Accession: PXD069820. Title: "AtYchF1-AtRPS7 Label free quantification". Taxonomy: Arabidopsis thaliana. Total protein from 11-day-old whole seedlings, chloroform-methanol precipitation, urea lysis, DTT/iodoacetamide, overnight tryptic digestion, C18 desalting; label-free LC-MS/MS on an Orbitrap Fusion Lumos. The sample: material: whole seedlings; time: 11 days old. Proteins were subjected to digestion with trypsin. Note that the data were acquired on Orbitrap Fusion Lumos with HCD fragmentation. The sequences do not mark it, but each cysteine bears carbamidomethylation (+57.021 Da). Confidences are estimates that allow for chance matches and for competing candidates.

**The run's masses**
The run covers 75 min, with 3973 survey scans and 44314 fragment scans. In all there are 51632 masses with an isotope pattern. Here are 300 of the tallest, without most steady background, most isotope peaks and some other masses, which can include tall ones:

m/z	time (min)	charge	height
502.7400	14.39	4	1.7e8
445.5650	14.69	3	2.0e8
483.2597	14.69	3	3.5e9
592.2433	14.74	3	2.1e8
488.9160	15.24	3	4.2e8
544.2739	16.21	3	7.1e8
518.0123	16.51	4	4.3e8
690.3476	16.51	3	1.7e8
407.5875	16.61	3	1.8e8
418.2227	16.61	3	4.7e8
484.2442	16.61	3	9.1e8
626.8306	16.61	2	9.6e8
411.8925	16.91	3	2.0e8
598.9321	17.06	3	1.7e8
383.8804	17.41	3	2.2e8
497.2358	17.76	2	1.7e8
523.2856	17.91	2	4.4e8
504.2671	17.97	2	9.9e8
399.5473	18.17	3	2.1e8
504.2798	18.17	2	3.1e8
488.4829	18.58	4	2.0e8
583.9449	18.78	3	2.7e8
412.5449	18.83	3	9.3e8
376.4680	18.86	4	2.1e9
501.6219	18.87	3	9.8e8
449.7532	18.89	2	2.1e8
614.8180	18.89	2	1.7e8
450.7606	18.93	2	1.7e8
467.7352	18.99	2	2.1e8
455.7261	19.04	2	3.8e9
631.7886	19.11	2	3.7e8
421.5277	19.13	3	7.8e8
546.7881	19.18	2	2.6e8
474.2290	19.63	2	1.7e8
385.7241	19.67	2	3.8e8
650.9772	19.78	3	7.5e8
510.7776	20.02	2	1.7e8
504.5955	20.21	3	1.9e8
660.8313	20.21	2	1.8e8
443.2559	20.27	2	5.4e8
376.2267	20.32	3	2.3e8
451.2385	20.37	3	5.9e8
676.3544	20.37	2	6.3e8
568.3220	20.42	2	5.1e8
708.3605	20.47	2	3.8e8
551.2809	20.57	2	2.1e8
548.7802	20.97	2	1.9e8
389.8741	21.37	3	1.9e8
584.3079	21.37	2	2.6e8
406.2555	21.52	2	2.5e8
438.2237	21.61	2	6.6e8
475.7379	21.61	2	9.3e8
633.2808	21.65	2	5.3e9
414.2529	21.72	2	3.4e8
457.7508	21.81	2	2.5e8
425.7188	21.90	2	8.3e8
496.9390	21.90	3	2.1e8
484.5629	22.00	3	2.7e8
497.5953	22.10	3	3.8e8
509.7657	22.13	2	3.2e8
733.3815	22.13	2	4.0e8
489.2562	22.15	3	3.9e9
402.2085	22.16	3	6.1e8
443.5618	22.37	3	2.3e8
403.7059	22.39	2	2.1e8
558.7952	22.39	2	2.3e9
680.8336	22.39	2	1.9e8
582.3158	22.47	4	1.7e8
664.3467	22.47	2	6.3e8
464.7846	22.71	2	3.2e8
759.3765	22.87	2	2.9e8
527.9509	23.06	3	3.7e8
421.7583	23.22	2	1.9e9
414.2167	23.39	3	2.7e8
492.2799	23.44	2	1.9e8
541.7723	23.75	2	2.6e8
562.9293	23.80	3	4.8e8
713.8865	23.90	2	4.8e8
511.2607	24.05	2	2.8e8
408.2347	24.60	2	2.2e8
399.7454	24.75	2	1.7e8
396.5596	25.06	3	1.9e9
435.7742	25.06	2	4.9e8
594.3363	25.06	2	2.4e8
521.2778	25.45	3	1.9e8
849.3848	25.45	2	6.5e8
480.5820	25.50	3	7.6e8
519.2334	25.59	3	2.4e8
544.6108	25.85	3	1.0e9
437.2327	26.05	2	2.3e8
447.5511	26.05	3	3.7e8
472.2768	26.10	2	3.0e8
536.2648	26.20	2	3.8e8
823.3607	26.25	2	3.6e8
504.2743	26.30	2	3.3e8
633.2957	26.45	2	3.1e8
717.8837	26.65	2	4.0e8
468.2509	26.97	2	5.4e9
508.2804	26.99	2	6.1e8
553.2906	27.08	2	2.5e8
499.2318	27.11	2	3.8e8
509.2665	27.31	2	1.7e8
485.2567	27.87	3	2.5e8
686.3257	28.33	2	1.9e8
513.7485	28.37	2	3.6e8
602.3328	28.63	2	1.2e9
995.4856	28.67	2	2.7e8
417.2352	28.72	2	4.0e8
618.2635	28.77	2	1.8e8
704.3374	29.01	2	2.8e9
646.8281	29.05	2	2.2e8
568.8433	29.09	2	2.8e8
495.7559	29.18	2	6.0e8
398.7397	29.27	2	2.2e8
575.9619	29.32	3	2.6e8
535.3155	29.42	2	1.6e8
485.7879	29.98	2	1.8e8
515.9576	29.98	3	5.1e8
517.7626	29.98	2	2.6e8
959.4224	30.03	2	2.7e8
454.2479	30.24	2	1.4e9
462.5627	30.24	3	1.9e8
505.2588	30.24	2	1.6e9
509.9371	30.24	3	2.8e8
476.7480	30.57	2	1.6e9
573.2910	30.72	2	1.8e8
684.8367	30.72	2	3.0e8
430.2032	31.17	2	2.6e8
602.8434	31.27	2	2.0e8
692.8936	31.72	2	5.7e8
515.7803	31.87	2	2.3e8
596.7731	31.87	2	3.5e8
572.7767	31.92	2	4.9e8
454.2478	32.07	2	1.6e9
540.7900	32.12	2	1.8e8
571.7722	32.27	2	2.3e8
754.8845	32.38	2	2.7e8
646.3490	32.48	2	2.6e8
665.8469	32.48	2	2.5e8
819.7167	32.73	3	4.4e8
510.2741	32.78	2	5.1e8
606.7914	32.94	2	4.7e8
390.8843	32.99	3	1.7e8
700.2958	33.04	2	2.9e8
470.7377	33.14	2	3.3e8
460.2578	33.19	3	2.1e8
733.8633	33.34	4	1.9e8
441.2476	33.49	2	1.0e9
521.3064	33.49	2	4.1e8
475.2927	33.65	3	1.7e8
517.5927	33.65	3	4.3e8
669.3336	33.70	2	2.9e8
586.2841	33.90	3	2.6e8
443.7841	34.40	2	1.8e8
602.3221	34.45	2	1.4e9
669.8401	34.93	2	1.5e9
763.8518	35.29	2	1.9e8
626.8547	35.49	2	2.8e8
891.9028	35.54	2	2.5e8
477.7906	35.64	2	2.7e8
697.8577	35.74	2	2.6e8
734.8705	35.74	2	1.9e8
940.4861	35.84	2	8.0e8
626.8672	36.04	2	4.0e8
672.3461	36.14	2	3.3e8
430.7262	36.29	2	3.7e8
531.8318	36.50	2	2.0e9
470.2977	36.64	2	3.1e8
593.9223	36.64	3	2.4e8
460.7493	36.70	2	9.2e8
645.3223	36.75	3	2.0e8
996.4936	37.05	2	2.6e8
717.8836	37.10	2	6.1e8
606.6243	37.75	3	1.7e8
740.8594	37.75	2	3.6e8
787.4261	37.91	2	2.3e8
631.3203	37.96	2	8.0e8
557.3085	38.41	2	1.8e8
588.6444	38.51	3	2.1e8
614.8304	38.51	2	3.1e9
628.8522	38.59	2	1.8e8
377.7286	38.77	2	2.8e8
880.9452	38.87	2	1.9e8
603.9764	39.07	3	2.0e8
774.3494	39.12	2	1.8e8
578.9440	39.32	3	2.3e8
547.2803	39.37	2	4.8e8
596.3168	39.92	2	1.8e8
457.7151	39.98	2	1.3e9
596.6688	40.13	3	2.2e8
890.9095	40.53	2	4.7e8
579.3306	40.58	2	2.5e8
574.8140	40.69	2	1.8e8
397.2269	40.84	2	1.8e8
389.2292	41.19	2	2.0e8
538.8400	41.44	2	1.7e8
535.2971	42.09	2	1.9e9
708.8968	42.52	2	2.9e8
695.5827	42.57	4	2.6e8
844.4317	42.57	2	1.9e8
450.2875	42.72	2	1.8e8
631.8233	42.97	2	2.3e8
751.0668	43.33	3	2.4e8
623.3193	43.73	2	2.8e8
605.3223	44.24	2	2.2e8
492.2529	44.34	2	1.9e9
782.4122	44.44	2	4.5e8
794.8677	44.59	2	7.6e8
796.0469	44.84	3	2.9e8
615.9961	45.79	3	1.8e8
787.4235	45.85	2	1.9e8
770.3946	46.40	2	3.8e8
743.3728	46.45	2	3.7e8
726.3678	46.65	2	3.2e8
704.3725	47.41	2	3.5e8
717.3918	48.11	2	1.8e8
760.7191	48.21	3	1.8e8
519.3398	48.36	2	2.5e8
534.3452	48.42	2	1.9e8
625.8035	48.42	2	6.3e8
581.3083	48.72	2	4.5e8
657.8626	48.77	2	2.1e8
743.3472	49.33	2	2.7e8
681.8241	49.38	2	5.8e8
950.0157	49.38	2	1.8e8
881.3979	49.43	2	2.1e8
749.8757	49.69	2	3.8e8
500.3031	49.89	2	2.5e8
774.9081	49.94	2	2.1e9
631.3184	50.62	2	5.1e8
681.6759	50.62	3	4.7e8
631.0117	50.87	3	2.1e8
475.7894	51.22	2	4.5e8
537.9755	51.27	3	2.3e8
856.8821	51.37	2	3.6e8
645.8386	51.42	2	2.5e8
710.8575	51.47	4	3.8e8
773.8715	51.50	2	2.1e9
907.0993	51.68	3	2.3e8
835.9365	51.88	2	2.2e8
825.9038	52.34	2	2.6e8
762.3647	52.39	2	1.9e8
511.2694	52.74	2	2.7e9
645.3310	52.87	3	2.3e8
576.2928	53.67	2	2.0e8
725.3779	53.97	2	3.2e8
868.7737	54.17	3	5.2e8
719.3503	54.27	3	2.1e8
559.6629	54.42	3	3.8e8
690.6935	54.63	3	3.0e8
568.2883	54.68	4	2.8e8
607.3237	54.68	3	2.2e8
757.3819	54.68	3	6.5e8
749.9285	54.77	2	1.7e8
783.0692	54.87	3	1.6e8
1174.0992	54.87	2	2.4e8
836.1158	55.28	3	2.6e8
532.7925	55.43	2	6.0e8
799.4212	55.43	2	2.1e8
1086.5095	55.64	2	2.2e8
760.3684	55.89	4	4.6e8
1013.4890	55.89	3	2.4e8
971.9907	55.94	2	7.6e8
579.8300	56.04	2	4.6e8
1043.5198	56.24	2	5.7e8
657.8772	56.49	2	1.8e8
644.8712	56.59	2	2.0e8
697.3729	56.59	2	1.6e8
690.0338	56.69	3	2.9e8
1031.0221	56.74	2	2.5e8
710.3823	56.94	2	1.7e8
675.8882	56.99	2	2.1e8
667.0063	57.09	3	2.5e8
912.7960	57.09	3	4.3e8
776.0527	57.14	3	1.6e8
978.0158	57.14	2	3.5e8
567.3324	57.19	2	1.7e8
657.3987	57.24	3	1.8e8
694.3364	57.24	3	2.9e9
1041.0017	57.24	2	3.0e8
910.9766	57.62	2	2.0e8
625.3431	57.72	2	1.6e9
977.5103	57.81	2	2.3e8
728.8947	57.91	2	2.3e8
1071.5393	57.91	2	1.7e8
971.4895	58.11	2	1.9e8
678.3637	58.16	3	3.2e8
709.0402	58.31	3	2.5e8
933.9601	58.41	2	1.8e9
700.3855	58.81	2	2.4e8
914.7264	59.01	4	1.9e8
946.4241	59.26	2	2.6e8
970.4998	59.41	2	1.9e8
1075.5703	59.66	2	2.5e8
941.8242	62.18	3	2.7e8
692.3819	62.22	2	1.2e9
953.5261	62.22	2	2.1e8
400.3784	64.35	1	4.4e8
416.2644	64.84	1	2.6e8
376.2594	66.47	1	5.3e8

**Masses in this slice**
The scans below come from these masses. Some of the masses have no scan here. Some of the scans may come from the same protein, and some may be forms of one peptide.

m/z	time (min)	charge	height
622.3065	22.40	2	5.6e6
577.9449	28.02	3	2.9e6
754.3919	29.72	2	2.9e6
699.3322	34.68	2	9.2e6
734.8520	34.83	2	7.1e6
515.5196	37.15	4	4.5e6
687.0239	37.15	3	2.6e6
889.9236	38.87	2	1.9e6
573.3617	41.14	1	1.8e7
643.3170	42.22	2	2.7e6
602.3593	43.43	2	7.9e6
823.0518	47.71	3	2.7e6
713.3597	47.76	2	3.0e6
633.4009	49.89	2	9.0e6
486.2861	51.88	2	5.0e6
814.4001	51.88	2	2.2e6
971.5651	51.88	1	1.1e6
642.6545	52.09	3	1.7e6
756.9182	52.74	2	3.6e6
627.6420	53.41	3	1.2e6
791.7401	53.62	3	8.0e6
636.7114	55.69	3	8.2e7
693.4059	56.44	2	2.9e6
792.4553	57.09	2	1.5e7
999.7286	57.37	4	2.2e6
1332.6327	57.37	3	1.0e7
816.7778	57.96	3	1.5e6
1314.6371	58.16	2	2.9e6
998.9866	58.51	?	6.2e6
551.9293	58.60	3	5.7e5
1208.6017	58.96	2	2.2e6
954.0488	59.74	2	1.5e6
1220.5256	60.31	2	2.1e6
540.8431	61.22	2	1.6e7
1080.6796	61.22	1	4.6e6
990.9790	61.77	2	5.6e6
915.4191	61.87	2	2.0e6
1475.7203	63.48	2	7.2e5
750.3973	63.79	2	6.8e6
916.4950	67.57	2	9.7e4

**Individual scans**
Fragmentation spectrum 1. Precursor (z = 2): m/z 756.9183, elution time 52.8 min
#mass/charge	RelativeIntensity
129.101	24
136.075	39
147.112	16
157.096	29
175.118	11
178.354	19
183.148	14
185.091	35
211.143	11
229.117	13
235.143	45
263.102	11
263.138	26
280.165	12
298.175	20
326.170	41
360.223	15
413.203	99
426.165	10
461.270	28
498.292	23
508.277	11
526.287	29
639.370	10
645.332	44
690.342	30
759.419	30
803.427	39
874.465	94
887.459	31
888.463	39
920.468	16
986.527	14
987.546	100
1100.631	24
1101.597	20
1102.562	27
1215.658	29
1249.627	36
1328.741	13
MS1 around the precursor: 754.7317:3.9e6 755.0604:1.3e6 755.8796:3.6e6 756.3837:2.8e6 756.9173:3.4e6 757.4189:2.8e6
Peptide call: SPLDIIAINDTGGVK
Certainty: almost certain, 99%
Ion assignments:
y1-H2O	129.10
y1	147.11
a2	157.10
internal PL-CO	183.15
b2	185.09
internal PL	211.14
internal LD	229.12
b3-H2O	280.17
b3	298.18
internal PLD	326.17
y4	360.22
b4	413.20
y5	461.27
a5	498.29
b5-H2O	508.28
b5	526.29
b6	639.37
y7	690.34
y8	803.43
y9	874.47
y10	987.55
y11	1100.63
y12	1215.66
b13-H2O	1249.63
y13	1328.74

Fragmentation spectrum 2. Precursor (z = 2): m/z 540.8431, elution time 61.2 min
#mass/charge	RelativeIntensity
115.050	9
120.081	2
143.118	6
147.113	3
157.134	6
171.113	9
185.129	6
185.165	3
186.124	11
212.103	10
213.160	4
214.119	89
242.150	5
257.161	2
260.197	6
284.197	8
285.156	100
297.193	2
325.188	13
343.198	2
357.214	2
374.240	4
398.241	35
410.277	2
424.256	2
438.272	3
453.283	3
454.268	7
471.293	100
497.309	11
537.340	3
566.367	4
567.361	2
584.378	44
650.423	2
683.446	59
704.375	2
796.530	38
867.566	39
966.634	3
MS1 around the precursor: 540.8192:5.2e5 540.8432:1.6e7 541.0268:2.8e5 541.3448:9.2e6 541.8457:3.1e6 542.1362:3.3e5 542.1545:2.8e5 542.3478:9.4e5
Peptide call: [Carbamyl]-AVALVLPNLK
Certainty: highly likely, 90%
Ion assignments:
b1	115.05
internal VA-CO	143.12
y1	147.11
internal AL-CO	157.13
internal VA	171.11
internal AL	185.13
internal LV-CO	185.17
a2	186.12
internal PN	212.10
internal LV	213.16
b2	214.12
a3	257.16
y2	260.20
internal VAL	284.20
b3	285.16
internal LPN	325.19
y3-NH3	357.21
y3	374.24
b4	398.24
internal VLPN	424.26
internal LPNL	438.27
y4-H2O	453.28
y4-NH3	454.27
y4	471.29
b5	497.31
y5	584.38
y6	683.45
y7	796.53
y8	867.57
y9	966.63

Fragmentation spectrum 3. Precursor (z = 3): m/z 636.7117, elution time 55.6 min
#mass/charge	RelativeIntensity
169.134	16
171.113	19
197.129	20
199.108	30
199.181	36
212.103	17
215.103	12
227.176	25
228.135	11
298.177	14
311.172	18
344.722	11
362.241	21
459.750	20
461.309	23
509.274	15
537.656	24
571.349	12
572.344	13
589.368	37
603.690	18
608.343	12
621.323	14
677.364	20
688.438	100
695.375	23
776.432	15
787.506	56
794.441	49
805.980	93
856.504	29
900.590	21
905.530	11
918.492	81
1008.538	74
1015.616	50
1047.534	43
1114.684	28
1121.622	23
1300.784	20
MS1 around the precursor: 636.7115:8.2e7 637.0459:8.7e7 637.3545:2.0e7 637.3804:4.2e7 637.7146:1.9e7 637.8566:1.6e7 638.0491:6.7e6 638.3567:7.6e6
Peptide call: VPTPNVSVVDLVVQVSKK
Certainty: highly likely, 85%
Also possible: PVTPNVSVVDLVVQVSKK - less likely, 10%
The order of two neighbouring residues is in doubt.
Ion assignments, taking the likeliest candidate:
a2	169.13
internal PT-CO	171.11
b2	197.13
internal PT	199.11
internal PN	212.10
internal VD	215.10
internal VQ	228.14
b3	298.18
internal PNV	311.17
y6++	344.72
y3	362.24
y4	461.31
b5	509.27
y15+++	537.66
y5-NH3	572.34
y5	589.37
y17+++	603.69
b6	608.34
b7-H2O	677.36
y6	688.44
b7	695.38
b8-H2O	776.43
y7	787.51
b8	794.44
y15++	805.98
y16++	856.50
y8	900.59
b10	1008.54
y9	1015.62
y10	1114.68
b11	1121.62
y12	1300.78

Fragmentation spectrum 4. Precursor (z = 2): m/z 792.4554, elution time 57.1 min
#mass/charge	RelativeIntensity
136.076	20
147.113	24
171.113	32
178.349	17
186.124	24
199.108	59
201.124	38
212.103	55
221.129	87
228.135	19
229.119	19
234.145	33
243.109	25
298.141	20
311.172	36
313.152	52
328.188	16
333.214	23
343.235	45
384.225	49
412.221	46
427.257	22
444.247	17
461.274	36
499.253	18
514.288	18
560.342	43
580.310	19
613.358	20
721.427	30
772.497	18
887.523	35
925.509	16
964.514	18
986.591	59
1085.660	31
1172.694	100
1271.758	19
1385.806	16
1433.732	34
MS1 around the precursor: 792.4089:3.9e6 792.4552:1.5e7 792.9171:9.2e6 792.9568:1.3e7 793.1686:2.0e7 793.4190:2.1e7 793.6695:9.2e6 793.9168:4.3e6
Peptide call: TPNVSVVDLVVQVSK
Certainty: almost certain, 99%
Ion assignments:
y1	147.11
a2	171.11
b2	199.11
internal DL-CO	201.12
internal PN	212.10
internal VQ	228.14
internal DL	229.12
y2	234.15
internal PNV	311.17
b3	313.15
internal VDL	328.19
y3	333.21
a4	384.23
b4	412.22
internal VVDL	427.26
y4-NH3	444.25
y4	461.27
b5	499.25
y5	560.34
b6-H2O	580.31
y7	772.50
y8	887.52
b9	925.51
y9	986.59
y10	1085.66
y11	1172.69
y12	1271.76
y13	1385.81

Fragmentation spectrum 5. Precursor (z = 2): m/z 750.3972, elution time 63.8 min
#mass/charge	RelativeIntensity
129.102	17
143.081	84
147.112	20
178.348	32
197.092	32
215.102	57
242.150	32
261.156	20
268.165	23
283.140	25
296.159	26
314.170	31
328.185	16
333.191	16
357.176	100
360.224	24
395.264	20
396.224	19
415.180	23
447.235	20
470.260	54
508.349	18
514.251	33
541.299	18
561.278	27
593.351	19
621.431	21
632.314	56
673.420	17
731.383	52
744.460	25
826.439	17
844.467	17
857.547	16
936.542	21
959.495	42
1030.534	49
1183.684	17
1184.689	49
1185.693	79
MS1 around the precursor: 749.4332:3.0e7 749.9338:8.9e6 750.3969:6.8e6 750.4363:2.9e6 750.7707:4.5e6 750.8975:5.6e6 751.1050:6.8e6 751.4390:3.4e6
Peptide call: [Carbamyl]-VVDLADIVANNWK
Certainty: highly likely, 90%
Ion assignments:
y1-H2O	129.10
b1	143.08
y1	147.11
internal VD	215.10
b2	242.15
internal VDL	328.19
y2	333.19
b3	357.18
internal DLAD	415.18
y3	447.24
b4	470.26
b5	541.30
y4	561.28
y5	632.31
y6	731.38
y7	844.47
y8	959.50
y9	1030.53

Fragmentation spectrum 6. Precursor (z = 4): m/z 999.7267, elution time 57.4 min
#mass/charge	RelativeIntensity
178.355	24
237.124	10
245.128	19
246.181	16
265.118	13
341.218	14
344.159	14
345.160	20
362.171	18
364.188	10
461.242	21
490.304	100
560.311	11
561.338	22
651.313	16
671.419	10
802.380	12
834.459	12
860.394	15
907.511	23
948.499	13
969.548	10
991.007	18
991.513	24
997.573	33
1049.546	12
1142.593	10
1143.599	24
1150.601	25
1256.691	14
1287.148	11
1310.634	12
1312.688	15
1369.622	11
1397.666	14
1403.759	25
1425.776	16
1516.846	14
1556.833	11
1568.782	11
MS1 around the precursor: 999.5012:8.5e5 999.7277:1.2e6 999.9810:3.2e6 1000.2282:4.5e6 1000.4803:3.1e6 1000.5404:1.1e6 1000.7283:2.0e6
Peptide call: GDIPTYVVGVNADAYSHDEPIISNASCTTNCLAPFVK
Certainty: highly likely, 90%
Ion assignments:
y2	246.18
internal PTY-H2O	344.16
internal CLA	345.16
internal PTY	362.17
internal TYV	364.19
internal PTYV	461.24
y4	490.30
internal PTYVV	560.31
y5	561.34
y7	834.46
y8	948.50
y9	1049.55
y10	1150.60
y11	1310.63
y12	1397.67

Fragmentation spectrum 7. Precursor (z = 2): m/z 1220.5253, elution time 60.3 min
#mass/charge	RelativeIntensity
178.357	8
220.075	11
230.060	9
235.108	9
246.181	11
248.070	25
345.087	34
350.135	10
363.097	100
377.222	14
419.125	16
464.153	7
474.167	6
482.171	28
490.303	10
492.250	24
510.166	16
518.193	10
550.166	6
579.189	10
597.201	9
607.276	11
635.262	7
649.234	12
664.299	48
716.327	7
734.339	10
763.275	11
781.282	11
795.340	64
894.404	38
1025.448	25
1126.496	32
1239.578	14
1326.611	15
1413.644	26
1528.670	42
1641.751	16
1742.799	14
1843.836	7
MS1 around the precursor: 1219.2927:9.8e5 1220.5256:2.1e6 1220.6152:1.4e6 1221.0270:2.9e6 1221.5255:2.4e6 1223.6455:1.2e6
Peptide call: CSDFSTTIDSSLTMVMGDDMVK
Certainty: almost certain, 99%
Ion assignments:
a2	220.08
b2-H2O	230.06
internal FS	235.11
y2	246.18
b2	248.07
b3-H2O	345.09
internal SDF	350.14
b3	363.10
y3	377.22
internal MGDD	419.13
a4	482.17
y4	492.25
b4	510.17
b5-H2O	579.19
b5	597.20
y5	607.28
y6	664.30
b7-H2O	781.28
y7	795.34
y8	894.40
y9	1025.45
y10	1126.50
y11	1239.58
y12	1326.61
y13	1413.64
y14	1528.67
y15	1641.75
y16	1742.80
y17	1843.84

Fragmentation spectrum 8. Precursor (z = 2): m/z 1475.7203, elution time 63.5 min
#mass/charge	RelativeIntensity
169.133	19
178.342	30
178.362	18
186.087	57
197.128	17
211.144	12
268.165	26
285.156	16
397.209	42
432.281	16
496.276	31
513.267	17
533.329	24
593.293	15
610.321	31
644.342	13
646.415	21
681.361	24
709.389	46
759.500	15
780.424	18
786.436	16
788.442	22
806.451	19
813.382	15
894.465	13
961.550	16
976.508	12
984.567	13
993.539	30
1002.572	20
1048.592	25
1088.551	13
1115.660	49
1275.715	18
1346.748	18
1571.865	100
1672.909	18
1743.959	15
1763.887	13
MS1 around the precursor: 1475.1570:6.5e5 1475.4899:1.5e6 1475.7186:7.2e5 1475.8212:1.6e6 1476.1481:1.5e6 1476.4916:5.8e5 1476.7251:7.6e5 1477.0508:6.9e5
Peptide call: GVAPTEFEEQVTQALFDLENTNQELK
Certainty: about even, 60%
Ion assignments:
b8-H2O	813.38
y9	1088.55
y15	1763.89

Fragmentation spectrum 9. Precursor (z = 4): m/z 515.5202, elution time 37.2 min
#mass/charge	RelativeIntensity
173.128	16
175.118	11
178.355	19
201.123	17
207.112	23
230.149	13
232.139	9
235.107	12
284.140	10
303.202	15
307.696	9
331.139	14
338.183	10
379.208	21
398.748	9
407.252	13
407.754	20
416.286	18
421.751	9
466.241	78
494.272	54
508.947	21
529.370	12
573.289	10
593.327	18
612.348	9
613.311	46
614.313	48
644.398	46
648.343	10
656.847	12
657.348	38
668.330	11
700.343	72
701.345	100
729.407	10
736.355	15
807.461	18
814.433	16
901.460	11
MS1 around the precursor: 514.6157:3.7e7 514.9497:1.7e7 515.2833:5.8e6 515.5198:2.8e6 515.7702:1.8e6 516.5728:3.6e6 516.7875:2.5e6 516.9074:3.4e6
Peptide call: LKNDTEYKLETMVGVYR
Certainty: highly likely, 90%
Ion assignments:
y1	175.12
y2	338.18
y4	494.27
b6	701.35
Further peaks fit a co-eluting peptide: TKKPWSLSFSFGR, charge 3, m/z 514.28; its peaks: b2 230.15, y2 232.14, y3 379.21, y4 466.24, y5 613.31, y6 700.34

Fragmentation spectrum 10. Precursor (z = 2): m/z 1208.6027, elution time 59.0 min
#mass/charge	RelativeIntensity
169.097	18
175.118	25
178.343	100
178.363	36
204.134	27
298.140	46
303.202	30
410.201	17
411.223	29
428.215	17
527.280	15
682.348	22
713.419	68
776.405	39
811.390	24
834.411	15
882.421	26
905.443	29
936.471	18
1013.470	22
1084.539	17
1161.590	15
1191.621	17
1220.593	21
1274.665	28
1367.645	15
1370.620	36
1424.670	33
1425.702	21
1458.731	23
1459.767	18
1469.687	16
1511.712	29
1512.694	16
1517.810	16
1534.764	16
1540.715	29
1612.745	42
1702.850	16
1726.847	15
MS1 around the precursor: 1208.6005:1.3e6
Peptide call: [Carbamyl]-TLTSVHEAMLEDVAYPAEIVGK
Certainty: more likely than not, 65%
Ion assignments:
y2	204.13
internal PAE	298.14
y3	303.20
internal PAEI	411.22
b4-H2O	428.22
b5-H2O	527.28
b6	682.35
y7	713.42
b7	811.39
b8	882.42
y17++	936.47
b9	1013.47
b12	1370.62
b13	1469.69
y14	1534.76
b14	1540.72

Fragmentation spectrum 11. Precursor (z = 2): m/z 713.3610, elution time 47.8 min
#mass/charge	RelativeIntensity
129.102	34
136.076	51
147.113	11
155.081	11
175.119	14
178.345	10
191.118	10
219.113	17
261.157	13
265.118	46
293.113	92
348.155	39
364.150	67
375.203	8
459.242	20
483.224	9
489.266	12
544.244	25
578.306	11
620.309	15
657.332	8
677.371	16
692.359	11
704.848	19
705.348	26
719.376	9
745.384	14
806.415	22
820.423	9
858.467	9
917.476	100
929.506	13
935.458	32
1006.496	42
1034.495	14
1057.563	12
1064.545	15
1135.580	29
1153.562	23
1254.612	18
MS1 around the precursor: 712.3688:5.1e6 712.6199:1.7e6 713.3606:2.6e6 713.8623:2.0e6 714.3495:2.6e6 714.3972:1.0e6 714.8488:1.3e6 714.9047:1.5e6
Peptide call: [Carbamyl]-KTFAEEVNAAFR
Certainty: more likely than not, 75%
Also possible: K[Carbamyl]TFAEEVNAAFR - less likely, 15%
Positional isomers that this scan does not fully resolve.
Ion assignments, taking the likeliest candidate:
y1	175.12
internal FAE	348.16
y5	578.31
b5	620.31
y6	677.37
parent-NH3++	704.85
parent-NH3++ M+1	705.35
y7	806.42
y8	935.46
y9	1006.50
y10	1153.56
y11	1254.61

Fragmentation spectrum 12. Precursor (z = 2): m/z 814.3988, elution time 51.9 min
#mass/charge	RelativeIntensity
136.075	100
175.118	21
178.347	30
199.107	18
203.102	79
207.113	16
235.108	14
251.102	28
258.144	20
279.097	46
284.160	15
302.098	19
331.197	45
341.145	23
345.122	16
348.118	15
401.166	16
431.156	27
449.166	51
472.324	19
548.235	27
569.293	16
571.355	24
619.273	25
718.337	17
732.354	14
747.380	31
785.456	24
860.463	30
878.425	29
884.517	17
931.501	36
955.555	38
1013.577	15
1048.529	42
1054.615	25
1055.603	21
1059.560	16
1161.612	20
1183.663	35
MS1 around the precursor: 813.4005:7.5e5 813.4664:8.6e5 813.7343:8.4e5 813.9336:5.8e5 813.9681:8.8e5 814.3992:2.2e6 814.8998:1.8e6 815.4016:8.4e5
Peptide call: YDSTLGIFDADVKPS
Certainty: highly likely, 90%
Ion assignments:
immonium Y	136.08
y2	203.10
a2	251.10
b2	279.10
internal DAD	302.10
y3	331.20
b3-H2O	348.12
internal DADV	401.17
b4-H2O	449.17
b6-H2O	619.27
b7-H2O	732.35
y8	878.43
y10	1048.53
y11	1161.61

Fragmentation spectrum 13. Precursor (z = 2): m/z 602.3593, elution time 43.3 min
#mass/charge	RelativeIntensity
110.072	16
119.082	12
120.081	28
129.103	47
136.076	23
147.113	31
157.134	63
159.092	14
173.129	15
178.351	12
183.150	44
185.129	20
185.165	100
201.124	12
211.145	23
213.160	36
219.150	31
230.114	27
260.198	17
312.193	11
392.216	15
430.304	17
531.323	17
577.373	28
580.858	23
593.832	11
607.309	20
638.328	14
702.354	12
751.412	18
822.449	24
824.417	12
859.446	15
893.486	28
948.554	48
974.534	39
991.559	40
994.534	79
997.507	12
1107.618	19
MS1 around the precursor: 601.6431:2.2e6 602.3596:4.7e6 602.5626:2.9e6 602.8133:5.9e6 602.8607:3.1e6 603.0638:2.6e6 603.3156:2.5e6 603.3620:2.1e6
Peptide call: VLDQK[Carbamyl]FGIIK
Certainty: highly likely, 90%
Ion assignments:
immonium F	120.08
y1-H2O	129.10
y1	147.11
a2	185.17
b2	213.16
y2	260.20
y4	430.30
y5	577.37
y8-NH3	974.53
y8	991.56

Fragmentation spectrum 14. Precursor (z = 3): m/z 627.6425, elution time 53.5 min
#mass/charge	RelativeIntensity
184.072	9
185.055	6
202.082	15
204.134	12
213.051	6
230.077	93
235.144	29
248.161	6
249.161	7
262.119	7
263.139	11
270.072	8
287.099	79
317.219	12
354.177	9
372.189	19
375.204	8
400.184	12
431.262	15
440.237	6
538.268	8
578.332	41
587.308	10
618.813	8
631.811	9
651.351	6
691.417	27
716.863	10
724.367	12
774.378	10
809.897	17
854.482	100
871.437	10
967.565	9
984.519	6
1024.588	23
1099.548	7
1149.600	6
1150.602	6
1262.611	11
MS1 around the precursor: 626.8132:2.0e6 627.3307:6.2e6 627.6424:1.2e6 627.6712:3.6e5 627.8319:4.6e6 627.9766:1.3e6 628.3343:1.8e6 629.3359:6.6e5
Peptide call: VYADGIYDLFHFGHAR
Certainty: almost certain, 99%
Ion assignments:
a2	235.14
b2	263.14
y6-NH3++	354.18
y4	440.24
y5	587.31
y10++	631.81
y12++	716.86
y6	724.37
y13++	774.38
y14++	809.90
y7	871.44
y8	984.52
y9	1099.55
y10	1262.61

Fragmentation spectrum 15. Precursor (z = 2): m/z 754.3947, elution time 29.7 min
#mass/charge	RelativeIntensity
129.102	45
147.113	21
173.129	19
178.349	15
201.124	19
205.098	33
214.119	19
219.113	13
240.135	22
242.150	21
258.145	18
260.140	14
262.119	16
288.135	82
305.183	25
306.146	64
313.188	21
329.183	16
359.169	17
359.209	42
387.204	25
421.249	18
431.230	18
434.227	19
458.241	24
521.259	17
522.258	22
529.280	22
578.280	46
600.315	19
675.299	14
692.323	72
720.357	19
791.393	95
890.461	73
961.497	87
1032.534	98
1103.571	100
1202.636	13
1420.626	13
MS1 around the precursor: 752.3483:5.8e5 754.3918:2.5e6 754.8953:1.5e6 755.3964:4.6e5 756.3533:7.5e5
Peptide call: FGTVAAAVVNGSEGTK
Certainty: almost certain, 99%
Ion assignments:
y1-H2O	129.10
y1	147.11
internal TV-CO	173.13
internal TV	201.12
b2	205.10
internal VN	214.12
internal GTV-H2O	240.14
internal VAA	242.15
internal GTV	258.15
b3-H2O	288.14
y3	305.18
b3	306.15
internal VVN	313.19
internal GTVA	329.18
b4-H2O	387.20
y4	434.23
b5-H2O	458.24
y5	521.26
b6-H2O	529.28
y6	578.28
b7-H2O	600.32
y7-NH3	675.30
y7	692.32
y8	791.39
y9	890.46
y10	961.50
y11	1032.53
y12	1103.57
y13	1202.64

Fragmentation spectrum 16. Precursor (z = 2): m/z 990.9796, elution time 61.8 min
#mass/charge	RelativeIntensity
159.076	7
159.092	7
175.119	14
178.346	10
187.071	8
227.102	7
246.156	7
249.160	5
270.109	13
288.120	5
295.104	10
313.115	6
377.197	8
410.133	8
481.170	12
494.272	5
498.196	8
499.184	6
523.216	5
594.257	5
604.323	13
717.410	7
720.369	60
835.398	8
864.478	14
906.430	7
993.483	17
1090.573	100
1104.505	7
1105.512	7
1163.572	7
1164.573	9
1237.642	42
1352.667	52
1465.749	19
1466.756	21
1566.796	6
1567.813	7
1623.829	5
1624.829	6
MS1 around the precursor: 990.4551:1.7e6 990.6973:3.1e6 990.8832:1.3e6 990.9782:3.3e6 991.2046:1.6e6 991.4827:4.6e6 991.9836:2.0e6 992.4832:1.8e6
Peptide call: unidentified
Some peaks fit a peptide that may have been co-isolated: YLGPFSGESPSYLTGEFPGDYGWDTAGLSADPETFAR, charge 4, m/z 990.20; its peaks: y1 175.12, y2 246.16, y4 494.27, y6 720.37, y7 835.40, y8 906.43, y11 1163.57

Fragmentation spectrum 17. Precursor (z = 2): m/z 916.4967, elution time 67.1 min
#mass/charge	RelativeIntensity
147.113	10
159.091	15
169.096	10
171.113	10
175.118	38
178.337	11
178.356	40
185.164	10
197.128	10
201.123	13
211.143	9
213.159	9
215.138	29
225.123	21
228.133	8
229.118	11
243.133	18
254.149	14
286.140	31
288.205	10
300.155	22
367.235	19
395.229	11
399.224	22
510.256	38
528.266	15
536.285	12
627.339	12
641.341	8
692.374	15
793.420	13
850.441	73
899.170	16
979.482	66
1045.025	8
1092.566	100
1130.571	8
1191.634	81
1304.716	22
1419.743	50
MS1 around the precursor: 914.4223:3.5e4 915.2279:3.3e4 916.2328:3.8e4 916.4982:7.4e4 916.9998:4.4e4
Peptide call: ELGIDIVIEGTGVFVDR
Certainty: about even, 50%
Also possible: ELGIDLVIEGTGVFVDR - about even, 50%
The sequence fits with Ile and with Leu.
Ion assignments, taking the likeliest candidate:
internal LG	171.11
y1	175.12
internal IV-CO	185.16
internal ID-CO	201.12
internal IV	213.16
a2	215.14
b2-H2O	225.12
internal ID	229.12
b2	243.13
internal GID	286.14
b3	300.16
b4-H2O	395.23
internal LGID	399.22
b5-H2O	510.26
b5	528.27
y4	536.29
y6	692.37
y7	793.42
y8	850.44
y9	979.48
y10	1092.57
y11	1191.63
y12	1304.72
y13	1419.74

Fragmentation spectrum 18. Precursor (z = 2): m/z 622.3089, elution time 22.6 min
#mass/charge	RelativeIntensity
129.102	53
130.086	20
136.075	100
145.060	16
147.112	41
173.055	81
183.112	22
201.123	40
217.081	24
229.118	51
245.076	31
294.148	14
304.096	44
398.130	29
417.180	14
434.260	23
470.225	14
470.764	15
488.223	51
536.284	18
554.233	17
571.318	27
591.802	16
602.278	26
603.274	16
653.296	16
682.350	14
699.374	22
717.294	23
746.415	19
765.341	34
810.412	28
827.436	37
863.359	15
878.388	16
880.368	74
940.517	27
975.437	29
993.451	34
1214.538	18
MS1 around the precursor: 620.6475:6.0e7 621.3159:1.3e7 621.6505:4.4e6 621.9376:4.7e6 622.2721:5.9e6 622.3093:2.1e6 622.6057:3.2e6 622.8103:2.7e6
Peptide call: unidentified

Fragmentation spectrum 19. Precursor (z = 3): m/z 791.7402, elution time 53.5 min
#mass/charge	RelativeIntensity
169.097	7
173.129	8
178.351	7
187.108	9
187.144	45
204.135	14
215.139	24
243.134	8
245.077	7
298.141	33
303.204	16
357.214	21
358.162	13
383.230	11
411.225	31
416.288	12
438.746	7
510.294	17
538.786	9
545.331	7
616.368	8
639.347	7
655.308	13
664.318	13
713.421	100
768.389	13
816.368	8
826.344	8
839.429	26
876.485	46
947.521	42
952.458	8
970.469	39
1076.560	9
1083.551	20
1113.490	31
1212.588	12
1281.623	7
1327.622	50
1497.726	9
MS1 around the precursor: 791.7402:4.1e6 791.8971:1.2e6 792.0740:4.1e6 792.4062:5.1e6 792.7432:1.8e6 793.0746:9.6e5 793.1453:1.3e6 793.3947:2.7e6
Peptide call: TLTSVHEAMLEDVAYPAEIVGK
Certainty: almost certain, 99%
Ion assignments:
internal PA	169.10
y2-NH3	187.11
a2	187.14
y2	204.14
b2	215.14
internal LE	243.13
internal ED	245.08
internal PAE	298.14
y3	303.20
y7++	357.21
internal LED	358.16
internal PAEI	411.23
y4	416.29
y8++	438.75
internal PAEIV	510.29
y5	545.33
y6	616.37
b6	639.35
b12-H2O++	655.31
b12++	664.32
y7	713.42
b7	768.39
b8	839.43
y8	876.49
y9	947.52
b9-H2O	952.46
b9	970.47
b10	1083.55
b11	1212.59
b12	1327.62
b14	1497.73

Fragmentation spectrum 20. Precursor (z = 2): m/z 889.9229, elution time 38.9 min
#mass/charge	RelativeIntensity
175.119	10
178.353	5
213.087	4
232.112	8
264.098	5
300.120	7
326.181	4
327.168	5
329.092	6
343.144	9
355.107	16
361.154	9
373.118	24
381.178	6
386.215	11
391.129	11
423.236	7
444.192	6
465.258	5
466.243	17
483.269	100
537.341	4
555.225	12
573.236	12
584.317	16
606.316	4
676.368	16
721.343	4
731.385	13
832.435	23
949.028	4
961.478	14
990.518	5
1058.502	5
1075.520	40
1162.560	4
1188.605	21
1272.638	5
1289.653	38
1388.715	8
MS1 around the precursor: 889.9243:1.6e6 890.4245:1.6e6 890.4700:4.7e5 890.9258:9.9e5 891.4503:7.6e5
Peptide call: ETCVTLNETFTPPGGR
Certainty: almost certain, 99%
Ion assignments:
y1	175.12
b2-H2O	213.09
internal TCV-H2O	343.14
internal TCV	361.15
b3-H2O	373.12
y4	386.22
b3	391.13
y5-NH3	466.24
y5	483.27
b5-H2O	573.24
y6	584.32
y7	731.39
y8	832.44
y9	961.48
y10-NH3	1058.50
y10	1075.52
y11	1188.61
y12	1289.65
y13	1388.72

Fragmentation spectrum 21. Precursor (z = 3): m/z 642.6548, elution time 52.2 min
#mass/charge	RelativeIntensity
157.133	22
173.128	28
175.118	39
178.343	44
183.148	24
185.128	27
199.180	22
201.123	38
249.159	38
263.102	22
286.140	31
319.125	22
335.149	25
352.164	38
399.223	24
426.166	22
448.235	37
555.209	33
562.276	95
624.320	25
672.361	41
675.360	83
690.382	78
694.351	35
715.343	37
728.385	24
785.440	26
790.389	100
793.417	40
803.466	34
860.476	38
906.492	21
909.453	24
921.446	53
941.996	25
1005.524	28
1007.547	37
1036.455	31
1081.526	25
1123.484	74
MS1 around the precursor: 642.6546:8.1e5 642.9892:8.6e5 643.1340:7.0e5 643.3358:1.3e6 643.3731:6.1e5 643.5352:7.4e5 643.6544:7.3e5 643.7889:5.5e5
Peptide call: YKDGLLISDMDLNLCR
Certainty: almost certain, 99%
Ion assignments:
internal IS-CO	173.13
y1	175.12
internal IS	201.12
internal DGL	286.14
y2	335.15
internal DGLL	399.22
y3	448.24
y4	562.28
y5	675.36
b6	690.38
y6	790.39
b7	803.47
b9	1005.52
y8	1036.46
y9	1123.48

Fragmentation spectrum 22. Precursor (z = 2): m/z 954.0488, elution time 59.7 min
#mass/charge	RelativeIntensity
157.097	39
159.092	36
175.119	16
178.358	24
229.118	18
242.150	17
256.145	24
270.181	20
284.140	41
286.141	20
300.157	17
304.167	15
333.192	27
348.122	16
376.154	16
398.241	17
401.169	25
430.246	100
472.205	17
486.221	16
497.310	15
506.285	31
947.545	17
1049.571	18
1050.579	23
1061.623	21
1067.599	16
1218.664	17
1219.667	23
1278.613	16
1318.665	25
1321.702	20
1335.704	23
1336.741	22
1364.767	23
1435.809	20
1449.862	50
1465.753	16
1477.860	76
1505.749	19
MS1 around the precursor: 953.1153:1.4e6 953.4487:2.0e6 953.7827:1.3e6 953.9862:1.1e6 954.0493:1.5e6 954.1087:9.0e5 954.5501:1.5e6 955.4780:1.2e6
Peptide call: [Carbamyl]-IIQVVSNRNPSLLPWK
Certainty: highly likely, 90%
Ion assignments:
b1	157.10
immonium W	159.09
internal IQ	242.15
internal PW-CO	256.15
b2	270.18
internal PW	284.14
y2	333.19
b3	398.24
y3	430.25
b4	497.31
b9-NH3	1050.58
b9	1067.60
b12	1364.77
a13	1449.86
b13	1477.86

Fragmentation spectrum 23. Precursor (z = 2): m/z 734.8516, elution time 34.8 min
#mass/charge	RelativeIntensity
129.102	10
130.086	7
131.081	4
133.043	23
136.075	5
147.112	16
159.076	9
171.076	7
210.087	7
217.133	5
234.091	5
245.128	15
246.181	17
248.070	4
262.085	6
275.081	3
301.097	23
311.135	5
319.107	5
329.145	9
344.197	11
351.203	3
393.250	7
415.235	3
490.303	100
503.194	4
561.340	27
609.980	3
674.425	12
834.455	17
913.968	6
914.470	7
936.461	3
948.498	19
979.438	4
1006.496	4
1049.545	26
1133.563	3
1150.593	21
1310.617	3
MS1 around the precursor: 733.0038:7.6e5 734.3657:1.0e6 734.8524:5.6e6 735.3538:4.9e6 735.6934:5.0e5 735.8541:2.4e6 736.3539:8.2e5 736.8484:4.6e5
Compared with scan 6, this peptide measures about 2527.19 Da lighter. Recurring here: that scan's y2, y4, y5, y7, y8, y9, y10 and y11.
Peptide call: ASCTTNCLAPFVK
Certainty: almost certain, 99%
Ion assignments:
y1-H2O	129.10
y1-NH3	130.09
a2	131.08
immonium C(cam)	133.04
y1	147.11
b2	159.08
internal PF-CO	217.13
internal CT-CO	234.09
internal PF	245.13
y2	246.18
internal SC	248.07
internal CT	262.09
internal NC	275.08
b3-H2O	301.10
b3	319.11
internal PFV	344.20
y3	393.25
internal APFV	415.24
y4	490.30
b5-H2O	503.19
y5	561.34
y6	674.43
y7	834.46
y8	948.50
y9	1049.55
y10-NH3	1133.56
y10	1150.59
y11	1310.62

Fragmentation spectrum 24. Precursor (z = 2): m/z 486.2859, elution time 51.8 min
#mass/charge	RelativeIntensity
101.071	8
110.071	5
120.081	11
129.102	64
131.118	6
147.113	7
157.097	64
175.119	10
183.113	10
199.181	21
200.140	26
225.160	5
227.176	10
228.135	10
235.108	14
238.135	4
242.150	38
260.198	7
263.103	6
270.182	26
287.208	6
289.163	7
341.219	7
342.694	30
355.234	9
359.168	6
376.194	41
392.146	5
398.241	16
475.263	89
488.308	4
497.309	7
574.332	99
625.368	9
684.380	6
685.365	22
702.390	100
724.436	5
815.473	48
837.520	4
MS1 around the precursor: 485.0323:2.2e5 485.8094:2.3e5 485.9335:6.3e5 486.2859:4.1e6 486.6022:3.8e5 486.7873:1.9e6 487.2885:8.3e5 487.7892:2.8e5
Compared with scan 22, this peptide measures about 935.53 Da lighter. Recurring here: scan 22's b1, b2, b3 and b4.
Peptide call: [Carbamyl]-IIQVVSNR
Certainty: highly likely, 90%
Ion assignments:
immonium Q	101.07
a1	129.10
b1	157.10
y1	175.12
internal QV-CO	200.14
internal QV	228.14
y4++	238.14
internal IQ	242.15
b2	270.18
y2	289.16
internal IQV	341.22
y6-H2O++	342.69
y3-NH3	359.17
y3	376.19
b3	398.24
y4	475.26
b4	497.31
y5	574.33
y6-H2O	684.38
y6-NH3	685.37
y6	702.39
y7	815.47

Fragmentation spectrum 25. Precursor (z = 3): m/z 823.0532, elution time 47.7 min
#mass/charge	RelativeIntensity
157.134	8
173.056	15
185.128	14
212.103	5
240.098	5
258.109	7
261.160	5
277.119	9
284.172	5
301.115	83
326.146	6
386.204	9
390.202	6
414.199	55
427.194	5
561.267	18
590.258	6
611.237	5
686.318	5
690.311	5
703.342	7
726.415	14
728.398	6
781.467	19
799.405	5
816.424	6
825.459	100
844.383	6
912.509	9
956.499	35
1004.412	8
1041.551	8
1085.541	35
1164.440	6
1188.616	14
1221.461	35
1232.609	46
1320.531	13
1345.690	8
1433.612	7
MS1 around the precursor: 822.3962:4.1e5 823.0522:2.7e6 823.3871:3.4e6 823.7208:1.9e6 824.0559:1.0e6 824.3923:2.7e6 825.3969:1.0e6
Peptide call: LAFPNNTYLLVGCCNDETTHK
Certainty: highly likely, 90%
Ion assignments:
a2	157.13
b2	185.13
y2	284.17
y10++	611.24
y7	844.38
y8	1004.41
y9	1164.44
y10	1221.46
y11	1320.53
y12	1433.61

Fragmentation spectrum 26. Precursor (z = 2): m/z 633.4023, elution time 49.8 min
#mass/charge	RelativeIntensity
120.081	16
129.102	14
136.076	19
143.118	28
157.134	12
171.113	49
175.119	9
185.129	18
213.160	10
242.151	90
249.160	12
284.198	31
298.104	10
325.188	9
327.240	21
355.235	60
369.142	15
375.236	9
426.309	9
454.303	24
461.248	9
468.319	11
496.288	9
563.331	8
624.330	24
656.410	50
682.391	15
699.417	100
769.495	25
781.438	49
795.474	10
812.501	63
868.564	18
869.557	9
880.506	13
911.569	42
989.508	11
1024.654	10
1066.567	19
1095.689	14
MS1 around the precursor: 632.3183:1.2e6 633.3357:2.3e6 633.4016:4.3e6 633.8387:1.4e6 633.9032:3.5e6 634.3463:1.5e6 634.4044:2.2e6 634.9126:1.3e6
Peptide call: AVALVLPNLK[Carbamyl]GK
Certainty: highly likely, 85%
Ion assignments:
y1-H2O	129.10
a2	143.12
internal AL-CO	157.13
b2	171.11
internal AL	185.13
internal LV	213.16
b3	242.15
internal VAL	284.20
internal LPN	325.19
a4	327.24
b4	355.24
y3	375.24
a5	426.31
b5	454.30
internal PNLK[Carbamyl]	496.29
y6-NH3	682.39
y6	699.42
y7-NH3	795.47
y7	812.50
y8	911.57
y9	1024.65
y10	1095.69

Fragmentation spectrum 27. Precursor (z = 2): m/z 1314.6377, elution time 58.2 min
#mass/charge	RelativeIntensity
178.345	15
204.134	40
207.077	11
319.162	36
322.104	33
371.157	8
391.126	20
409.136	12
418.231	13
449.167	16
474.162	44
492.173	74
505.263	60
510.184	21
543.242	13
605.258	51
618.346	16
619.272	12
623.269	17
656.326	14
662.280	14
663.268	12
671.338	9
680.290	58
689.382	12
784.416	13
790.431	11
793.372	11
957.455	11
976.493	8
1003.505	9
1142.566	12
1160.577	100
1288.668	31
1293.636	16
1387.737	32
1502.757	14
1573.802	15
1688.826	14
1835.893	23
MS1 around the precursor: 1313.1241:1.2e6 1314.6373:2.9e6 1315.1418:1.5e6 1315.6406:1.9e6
Peptide call: [Carbamyl]-YDSTLGIFDADVKPSGETAISVDGK
Certainty: highly likely, 90%
Ion assignments:
y2	204.13
b1	207.08
y3	319.16
b2	322.10
internal PSGE	371.16
b3-H2O	391.13
b3	409.14
y4	418.23
internal FDAD	449.17
b4-H2O	492.17
y5	505.26
b4	510.18
internal PSGETA	543.24
b5-H2O	605.26
y6	618.35
b5	623.27
b6-H2O	662.28
b6	680.29
y7	689.38
y8	790.43
b7	793.37
y10	976.49
y20++	1003.51
y12-H2O	1142.57
y12	1160.58
y13	1288.67
y14	1387.74
y15	1502.76
y16	1573.80
y17	1688.83
y18	1835.89

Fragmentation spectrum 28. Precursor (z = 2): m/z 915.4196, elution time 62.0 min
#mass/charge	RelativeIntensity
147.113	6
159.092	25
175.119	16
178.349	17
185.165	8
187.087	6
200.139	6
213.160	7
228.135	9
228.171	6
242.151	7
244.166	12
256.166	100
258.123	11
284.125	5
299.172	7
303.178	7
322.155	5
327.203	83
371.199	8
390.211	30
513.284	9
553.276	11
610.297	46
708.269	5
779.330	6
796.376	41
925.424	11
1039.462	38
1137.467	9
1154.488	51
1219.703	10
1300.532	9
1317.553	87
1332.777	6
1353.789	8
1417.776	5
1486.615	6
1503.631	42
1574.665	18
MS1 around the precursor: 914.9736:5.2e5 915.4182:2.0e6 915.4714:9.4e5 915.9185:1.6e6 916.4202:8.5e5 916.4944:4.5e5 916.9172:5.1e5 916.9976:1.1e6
Peptide call: [Carbamyl]-VIAWYDNEWGYSQR
Certainty: highly likely, 85%
Ion assignments:
immonium W	159.09
y1	175.12
a2	228.17
b2	256.17
internal AW	258.12
y2	303.18
b3	327.20
y3	390.21
b4	513.28
y4	553.28
y5	610.30
y12-NH3++	779.33
y6	796.38
y7	925.42
y8	1039.46
y9-NH3	1137.47
y9	1154.49
y10-NH3	1300.53
y10	1317.55
y11-NH3	1486.62
y11	1503.63
y12	1574.67

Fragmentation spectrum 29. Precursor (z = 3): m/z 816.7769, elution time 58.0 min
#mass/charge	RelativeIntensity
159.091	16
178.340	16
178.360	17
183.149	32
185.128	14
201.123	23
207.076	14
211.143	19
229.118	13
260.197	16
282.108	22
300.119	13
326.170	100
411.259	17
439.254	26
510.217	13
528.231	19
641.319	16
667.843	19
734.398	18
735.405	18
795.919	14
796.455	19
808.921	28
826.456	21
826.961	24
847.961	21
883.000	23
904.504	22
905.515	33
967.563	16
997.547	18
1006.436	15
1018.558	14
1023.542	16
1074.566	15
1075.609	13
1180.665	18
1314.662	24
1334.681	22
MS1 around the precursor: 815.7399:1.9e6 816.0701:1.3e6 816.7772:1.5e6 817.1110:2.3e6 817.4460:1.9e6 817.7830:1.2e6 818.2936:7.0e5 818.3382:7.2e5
Peptide call: DSPLDIIAINDTGGVK[Carbamyl]QASHLLK
Certainty: less likely, 35%
Ion assignments:
y2	260.20
b3-H2O	282.11
b3	300.12
internal PLD	326.17
internal PLDI	439.25
b5-H2O	510.22
b5	528.23
b6	641.32
y16++	847.96
y17++	904.50
y8	967.56
y19++	1018.56
y11	1180.67

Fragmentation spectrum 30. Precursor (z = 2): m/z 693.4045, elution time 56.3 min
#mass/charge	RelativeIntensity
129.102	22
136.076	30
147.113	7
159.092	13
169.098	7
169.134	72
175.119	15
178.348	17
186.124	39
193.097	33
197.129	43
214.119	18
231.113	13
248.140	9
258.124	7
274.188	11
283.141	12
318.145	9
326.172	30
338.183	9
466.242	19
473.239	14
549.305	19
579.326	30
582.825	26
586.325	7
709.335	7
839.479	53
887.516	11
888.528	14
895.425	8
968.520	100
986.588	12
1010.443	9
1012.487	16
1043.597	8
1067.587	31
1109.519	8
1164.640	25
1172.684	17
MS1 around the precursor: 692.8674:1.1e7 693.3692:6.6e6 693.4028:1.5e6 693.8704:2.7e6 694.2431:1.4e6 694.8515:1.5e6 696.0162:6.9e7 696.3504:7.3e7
Against scan 4, this peptide measures about 198.10 Da lighter. Recurring here: that scan's y1, y8, y9 and y11. Moved by the same mass: that scan's b4 to 214.12 (b2 here).
Peptide call: NVSVVDLVVQVSK
Certainty: more likely than not, 80%
Ion assignments:
y1-H2O	129.10
y1	147.11
a2	186.12
b2	214.12
b3-H2O	283.14
y8	887.52
y9	986.59
y11	1172.68

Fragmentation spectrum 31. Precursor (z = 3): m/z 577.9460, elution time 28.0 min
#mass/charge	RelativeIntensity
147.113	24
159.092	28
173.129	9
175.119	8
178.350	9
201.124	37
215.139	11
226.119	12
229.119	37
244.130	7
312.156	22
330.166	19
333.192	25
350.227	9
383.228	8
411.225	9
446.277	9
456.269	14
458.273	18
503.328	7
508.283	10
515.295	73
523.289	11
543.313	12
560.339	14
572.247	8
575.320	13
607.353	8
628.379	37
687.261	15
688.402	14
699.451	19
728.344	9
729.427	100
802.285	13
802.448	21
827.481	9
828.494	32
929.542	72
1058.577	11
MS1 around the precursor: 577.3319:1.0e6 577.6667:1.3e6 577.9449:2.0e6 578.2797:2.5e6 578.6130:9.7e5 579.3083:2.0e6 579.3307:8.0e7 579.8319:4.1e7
Peptide call: [Acetyl]-GDKNDDDKNIEIWK
Certainty: almost certain, 99%
Ion assignments:
y1	147.11
immonium W	159.09
y2	333.19
y3	446.28
y8++	523.29
y4	575.32
b6	687.26
y5	688.40
b7	802.29
y6	802.45

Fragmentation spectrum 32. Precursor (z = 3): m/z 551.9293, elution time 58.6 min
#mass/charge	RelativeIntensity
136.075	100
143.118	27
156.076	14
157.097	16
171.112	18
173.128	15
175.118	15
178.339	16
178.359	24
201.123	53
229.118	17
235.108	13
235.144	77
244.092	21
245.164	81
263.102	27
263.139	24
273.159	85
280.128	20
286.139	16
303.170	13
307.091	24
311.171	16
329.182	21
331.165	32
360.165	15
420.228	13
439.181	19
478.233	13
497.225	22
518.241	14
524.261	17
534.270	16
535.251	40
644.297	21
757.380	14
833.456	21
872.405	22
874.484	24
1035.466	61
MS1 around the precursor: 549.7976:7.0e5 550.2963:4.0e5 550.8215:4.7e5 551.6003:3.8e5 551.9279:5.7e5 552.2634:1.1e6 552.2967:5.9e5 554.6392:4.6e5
Against scan 14, this peptide measures about 227.14 Da lighter. Shared peaks include that scan's b2. Shifted by that mass: that scan's y5 to 360.17 (y3 here), y6 to 497.23 (y4 here), y7 to 644.30 (y5 here), y8 to 757.38 (y6 here), y9 to 872.41 (y7 here).
Peptide call: VYADGIYDLFHFGH
Certainty: almost certain, 99%
Ion assignments:
immonium Y	136.08
y1	156.08
a2	235.14
internal ADG	244.09
b2	263.14
internal DGI	286.14
y3	360.17
y4	497.23
y8++	518.24
y5	644.30
y6	757.38
y7	872.41
y8	1035.47

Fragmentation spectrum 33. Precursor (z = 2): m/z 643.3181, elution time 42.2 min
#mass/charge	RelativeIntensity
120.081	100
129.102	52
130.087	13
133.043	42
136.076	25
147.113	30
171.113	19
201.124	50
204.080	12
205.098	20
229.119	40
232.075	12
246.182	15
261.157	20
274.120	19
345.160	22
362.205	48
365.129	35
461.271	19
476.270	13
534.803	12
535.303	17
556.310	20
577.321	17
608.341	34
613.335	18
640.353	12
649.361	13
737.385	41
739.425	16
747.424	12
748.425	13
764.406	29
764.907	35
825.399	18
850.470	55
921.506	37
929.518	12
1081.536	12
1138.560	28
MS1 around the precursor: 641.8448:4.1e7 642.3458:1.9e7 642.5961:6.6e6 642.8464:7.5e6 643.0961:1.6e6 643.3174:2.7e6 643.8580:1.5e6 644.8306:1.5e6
Peptide call: FGCALEFVTNK
Certainty: almost certain, 99%
Ion assignments:
immonium F	120.08
y1-H2O	129.10
y1-NH3	130.09
immonium C(cam)	133.04
y1	147.11
internal VT	201.12
internal CA-CO	204.08
b2	205.10
internal CA	232.08
y2	261.16
internal CAL	345.16
y3	362.21
b3	365.13
y4	461.27
y5	608.34
y6	737.39
y7	850.47
y8	921.51
y9	1081.54
y10	1138.56

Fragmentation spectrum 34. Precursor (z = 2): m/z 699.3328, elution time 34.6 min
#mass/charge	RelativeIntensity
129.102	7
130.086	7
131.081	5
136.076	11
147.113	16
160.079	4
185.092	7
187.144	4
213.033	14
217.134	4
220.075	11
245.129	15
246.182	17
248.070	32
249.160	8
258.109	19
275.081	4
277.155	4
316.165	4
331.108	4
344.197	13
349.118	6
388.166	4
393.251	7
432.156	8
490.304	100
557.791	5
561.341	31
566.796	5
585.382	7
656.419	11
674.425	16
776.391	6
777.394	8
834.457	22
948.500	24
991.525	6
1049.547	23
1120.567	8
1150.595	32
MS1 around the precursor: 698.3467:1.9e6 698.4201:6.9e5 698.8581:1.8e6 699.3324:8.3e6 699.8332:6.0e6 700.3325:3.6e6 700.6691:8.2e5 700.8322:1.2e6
Against scan 23, this peptide measures about 71.04 Da lighter. Recurring here: that scan's y3, y4, y5, y6, y7, y8, y9 and y10. Moved by the same mass: that scan's b3 to 248.07 (b2 here).
Peptide call: SCTTNCLAPFVK
Certainty: almost certain, 99%
Ion assignments:
y1-H2O	129.10
y1-NH3	130.09
y1	147.11
internal PF-CO	217.13
a2	220.08
internal PF	245.13
y2	246.18
b2	248.07
internal NC	275.08
internal APF	316.17
b3-H2O	331.11
internal PFV	344.20
b3	349.12
internal NCL	388.17
y3	393.25
b4-H2O	432.16
y4	490.30
y5	561.34
y10-H2O++	566.80
y6	674.43
y7	834.46
y8	948.50
y9	1049.55
y10	1150.60

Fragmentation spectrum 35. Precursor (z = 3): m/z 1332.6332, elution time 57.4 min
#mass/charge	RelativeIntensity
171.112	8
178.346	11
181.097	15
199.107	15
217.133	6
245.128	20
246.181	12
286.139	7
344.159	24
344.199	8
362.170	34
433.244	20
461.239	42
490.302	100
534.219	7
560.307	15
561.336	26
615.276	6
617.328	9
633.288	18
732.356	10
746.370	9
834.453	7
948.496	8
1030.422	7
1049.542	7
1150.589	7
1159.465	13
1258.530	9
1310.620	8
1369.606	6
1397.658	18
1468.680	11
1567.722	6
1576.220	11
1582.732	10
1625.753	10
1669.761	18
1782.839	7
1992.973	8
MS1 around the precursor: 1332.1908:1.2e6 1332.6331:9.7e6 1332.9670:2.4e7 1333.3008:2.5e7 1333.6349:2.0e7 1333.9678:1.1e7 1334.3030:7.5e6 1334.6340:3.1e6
Same neutral mass as scan 6, at another charge and at about the same time. Recurring here: scan 6's y4, y5, y7, y8, y9, y10, y11 and y12.
Peptide call: GDIPTYVVGVNADAYSHDEPIISNASCTTNCLAPFVK
Certainty: highly likely, 90%
Ion assignments:
internal PT-CO	171.11
internal PT-H2O	181.10
internal PT	199.11
internal PF-CO	217.13
internal PF	245.13
y2	246.18
b3	286.14
internal PTY-H2O	344.16
internal PFV	344.20
internal PTY	362.17
internal PTYV	461.24
y4	490.30
internal PTYVV	560.31
y5	561.34
internal PTYVVG	617.33
b7	746.37
y7	834.45
y8	948.50
y9	1049.54
y10	1150.59
y11	1310.62
y12	1397.66
y13	1468.68
y29-NH3++	1567.72
y29++	1576.22
y14	1582.73
y30++	1625.75
y15	1669.76
y16	1782.84
y18	1992.97

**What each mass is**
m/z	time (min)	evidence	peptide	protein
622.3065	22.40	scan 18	no label	-
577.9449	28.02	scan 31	[Acetyl]-GDKNDDDKNIEIWK	ERF1-1
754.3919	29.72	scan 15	FGTVAAAVVNGSEGTK	MOS11
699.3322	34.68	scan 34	SCTTNCLAPFVK	GAPA1 (or a close relative)
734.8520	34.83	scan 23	ASCTTNCLAPFVK	GAPA1 (or a close relative)
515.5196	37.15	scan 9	LKNDTEYKLETMVGVYR	RPS7B
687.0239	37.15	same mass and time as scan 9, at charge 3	LKNDTEYKLETMVGVYR	RPS7B
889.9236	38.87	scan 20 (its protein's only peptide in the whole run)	ETCVTLNETFTPPGGR	Uncharacterized protein AT4g32930 (O82636) (rests on one peptide)
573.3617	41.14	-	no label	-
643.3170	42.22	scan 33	FGCALEFVTNK	ERF1-1
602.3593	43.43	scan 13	VLDQK[Carbamyl]FGIIK	GAPA1 (or a close relative)
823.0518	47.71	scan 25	LAFPNNTYLLVGCCNDETTHK	CCT1
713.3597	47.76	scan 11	[Carbamyl]-KTFAEEVNAAFR (site uncertain)	GAPA1 (or a close relative)
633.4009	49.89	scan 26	AVALVLPNLK[Carbamyl]GK	GAPA1 (or a close relative)
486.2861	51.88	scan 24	[Carbamyl]-IIQVVSNR	GAPA1
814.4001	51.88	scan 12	YDSTLGIFDADVKPS	GAPA1 (or a close relative)
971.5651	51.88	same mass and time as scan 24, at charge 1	[Carbamyl]-IIQVVSNR	GAPA1
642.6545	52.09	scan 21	YKDGLLISDMDLNLCR	PYD3
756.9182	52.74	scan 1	SPLDIIAINDTGGVK	GAPA1
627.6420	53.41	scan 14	VYADGIYDLFHFGHAR	CCT1
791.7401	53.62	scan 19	TLTSVHEAMLEDVAYPAEIVGK	RPS7B
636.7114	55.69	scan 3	VPTPNVSVVDLVVQVSKK	GAPA1 (or a close relative)
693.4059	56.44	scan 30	NVSVVDLVVQVSK (uncertain)	GAPA1 (or a close relative), if the peptide is right
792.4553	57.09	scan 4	TPNVSVVDLVVQVSK	GAPA1 (or a close relative)
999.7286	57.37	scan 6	GDIPTYVVGVNADAYSHDEPIISNASCTTNCLAPFVK	GAPA1
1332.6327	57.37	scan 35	GDIPTYVVGVNADAYSHDEPIISNASCTTNCLAPFVK	GAPA1
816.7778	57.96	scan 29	DSPLDIIAINDTGGVK[Carbamyl]QASHLLK (only a guess)	GAPA1, if the peptide is right
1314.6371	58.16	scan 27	[Carbamyl]-YDSTLGIFDADVKPSGETAISVDGK	GAPA1
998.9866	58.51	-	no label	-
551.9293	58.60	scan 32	VYADGIYDLFHFGH	CCT1
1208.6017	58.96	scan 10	[Carbamyl]-TLTSVHEAMLEDVAYPAEIVGK (uncertain)	RPS7B, if the peptide is right
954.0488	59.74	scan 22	[Carbamyl]-IIQVVSNRNPSLLPWK	GAPA1
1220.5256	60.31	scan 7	CSDFSTTIDSSLTMVMGDDMVK	GAPA1
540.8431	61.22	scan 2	[Carbamyl]-AVALVLPNLK	GAPA1 (or a close relative)
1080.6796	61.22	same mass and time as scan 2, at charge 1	[Carbamyl]-AVALVLPNLK	GAPA1 (or a close relative)
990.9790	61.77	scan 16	no label	-
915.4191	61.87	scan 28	[Carbamyl]-VIAWYDNEWGYSQR	GAPA1 (or a close relative)
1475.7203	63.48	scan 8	GVAPTEFEEQVTQALFDLENTNQELK (uncertain)	RPS7B, if the peptide is right
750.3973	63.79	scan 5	[Carbamyl]-VVDLADIVANNWK	GAPA1 (or a close relative)
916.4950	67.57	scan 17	ELGIDIVIEGTGVFVDR (I or L uncertain)	GAPA1 (or a close relative)

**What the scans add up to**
- Scans 1, 2, 3, 4, 5, 6, 7, 11, 12, 13, 17, 22, 23, 24, 26, 27, 28, 34 and 35: 18 peptides of Glyceraldehyde-3-phosphate dehydrogenase GAPA1, chloroplastic (GAPA1, P25856). These scans cover residues 86-100, 108-165, 187-233, 276-287, 295-323 and 348-396 of its 396 residues. 12 of the peptides could also come from a close relative. Scans 29 and 30 may belong here too.
- Scans 9 and 19: 2 peptides of Small ribosomal subunit protein eS7y (RPS7B, Q9M885). These scans cover residues 118-139 and 159-175 of its 191 residues. Scans 8 and 10 may belong here too.
- Scans 14, 25 and 32: 3 peptides of Choline-phosphate cytidylyltransferase 1 (CCT1, Q9ZV56). These scans cover residues 37-52 and 59-79 of its 332 residues.
- Scans 31 and 33: 2 peptides of Eukaryotic peptide chain release factor subunit 1-1 (ERF1-1, Q39097). These scans cover residues 2-15 and 386-396 of its 436 residues.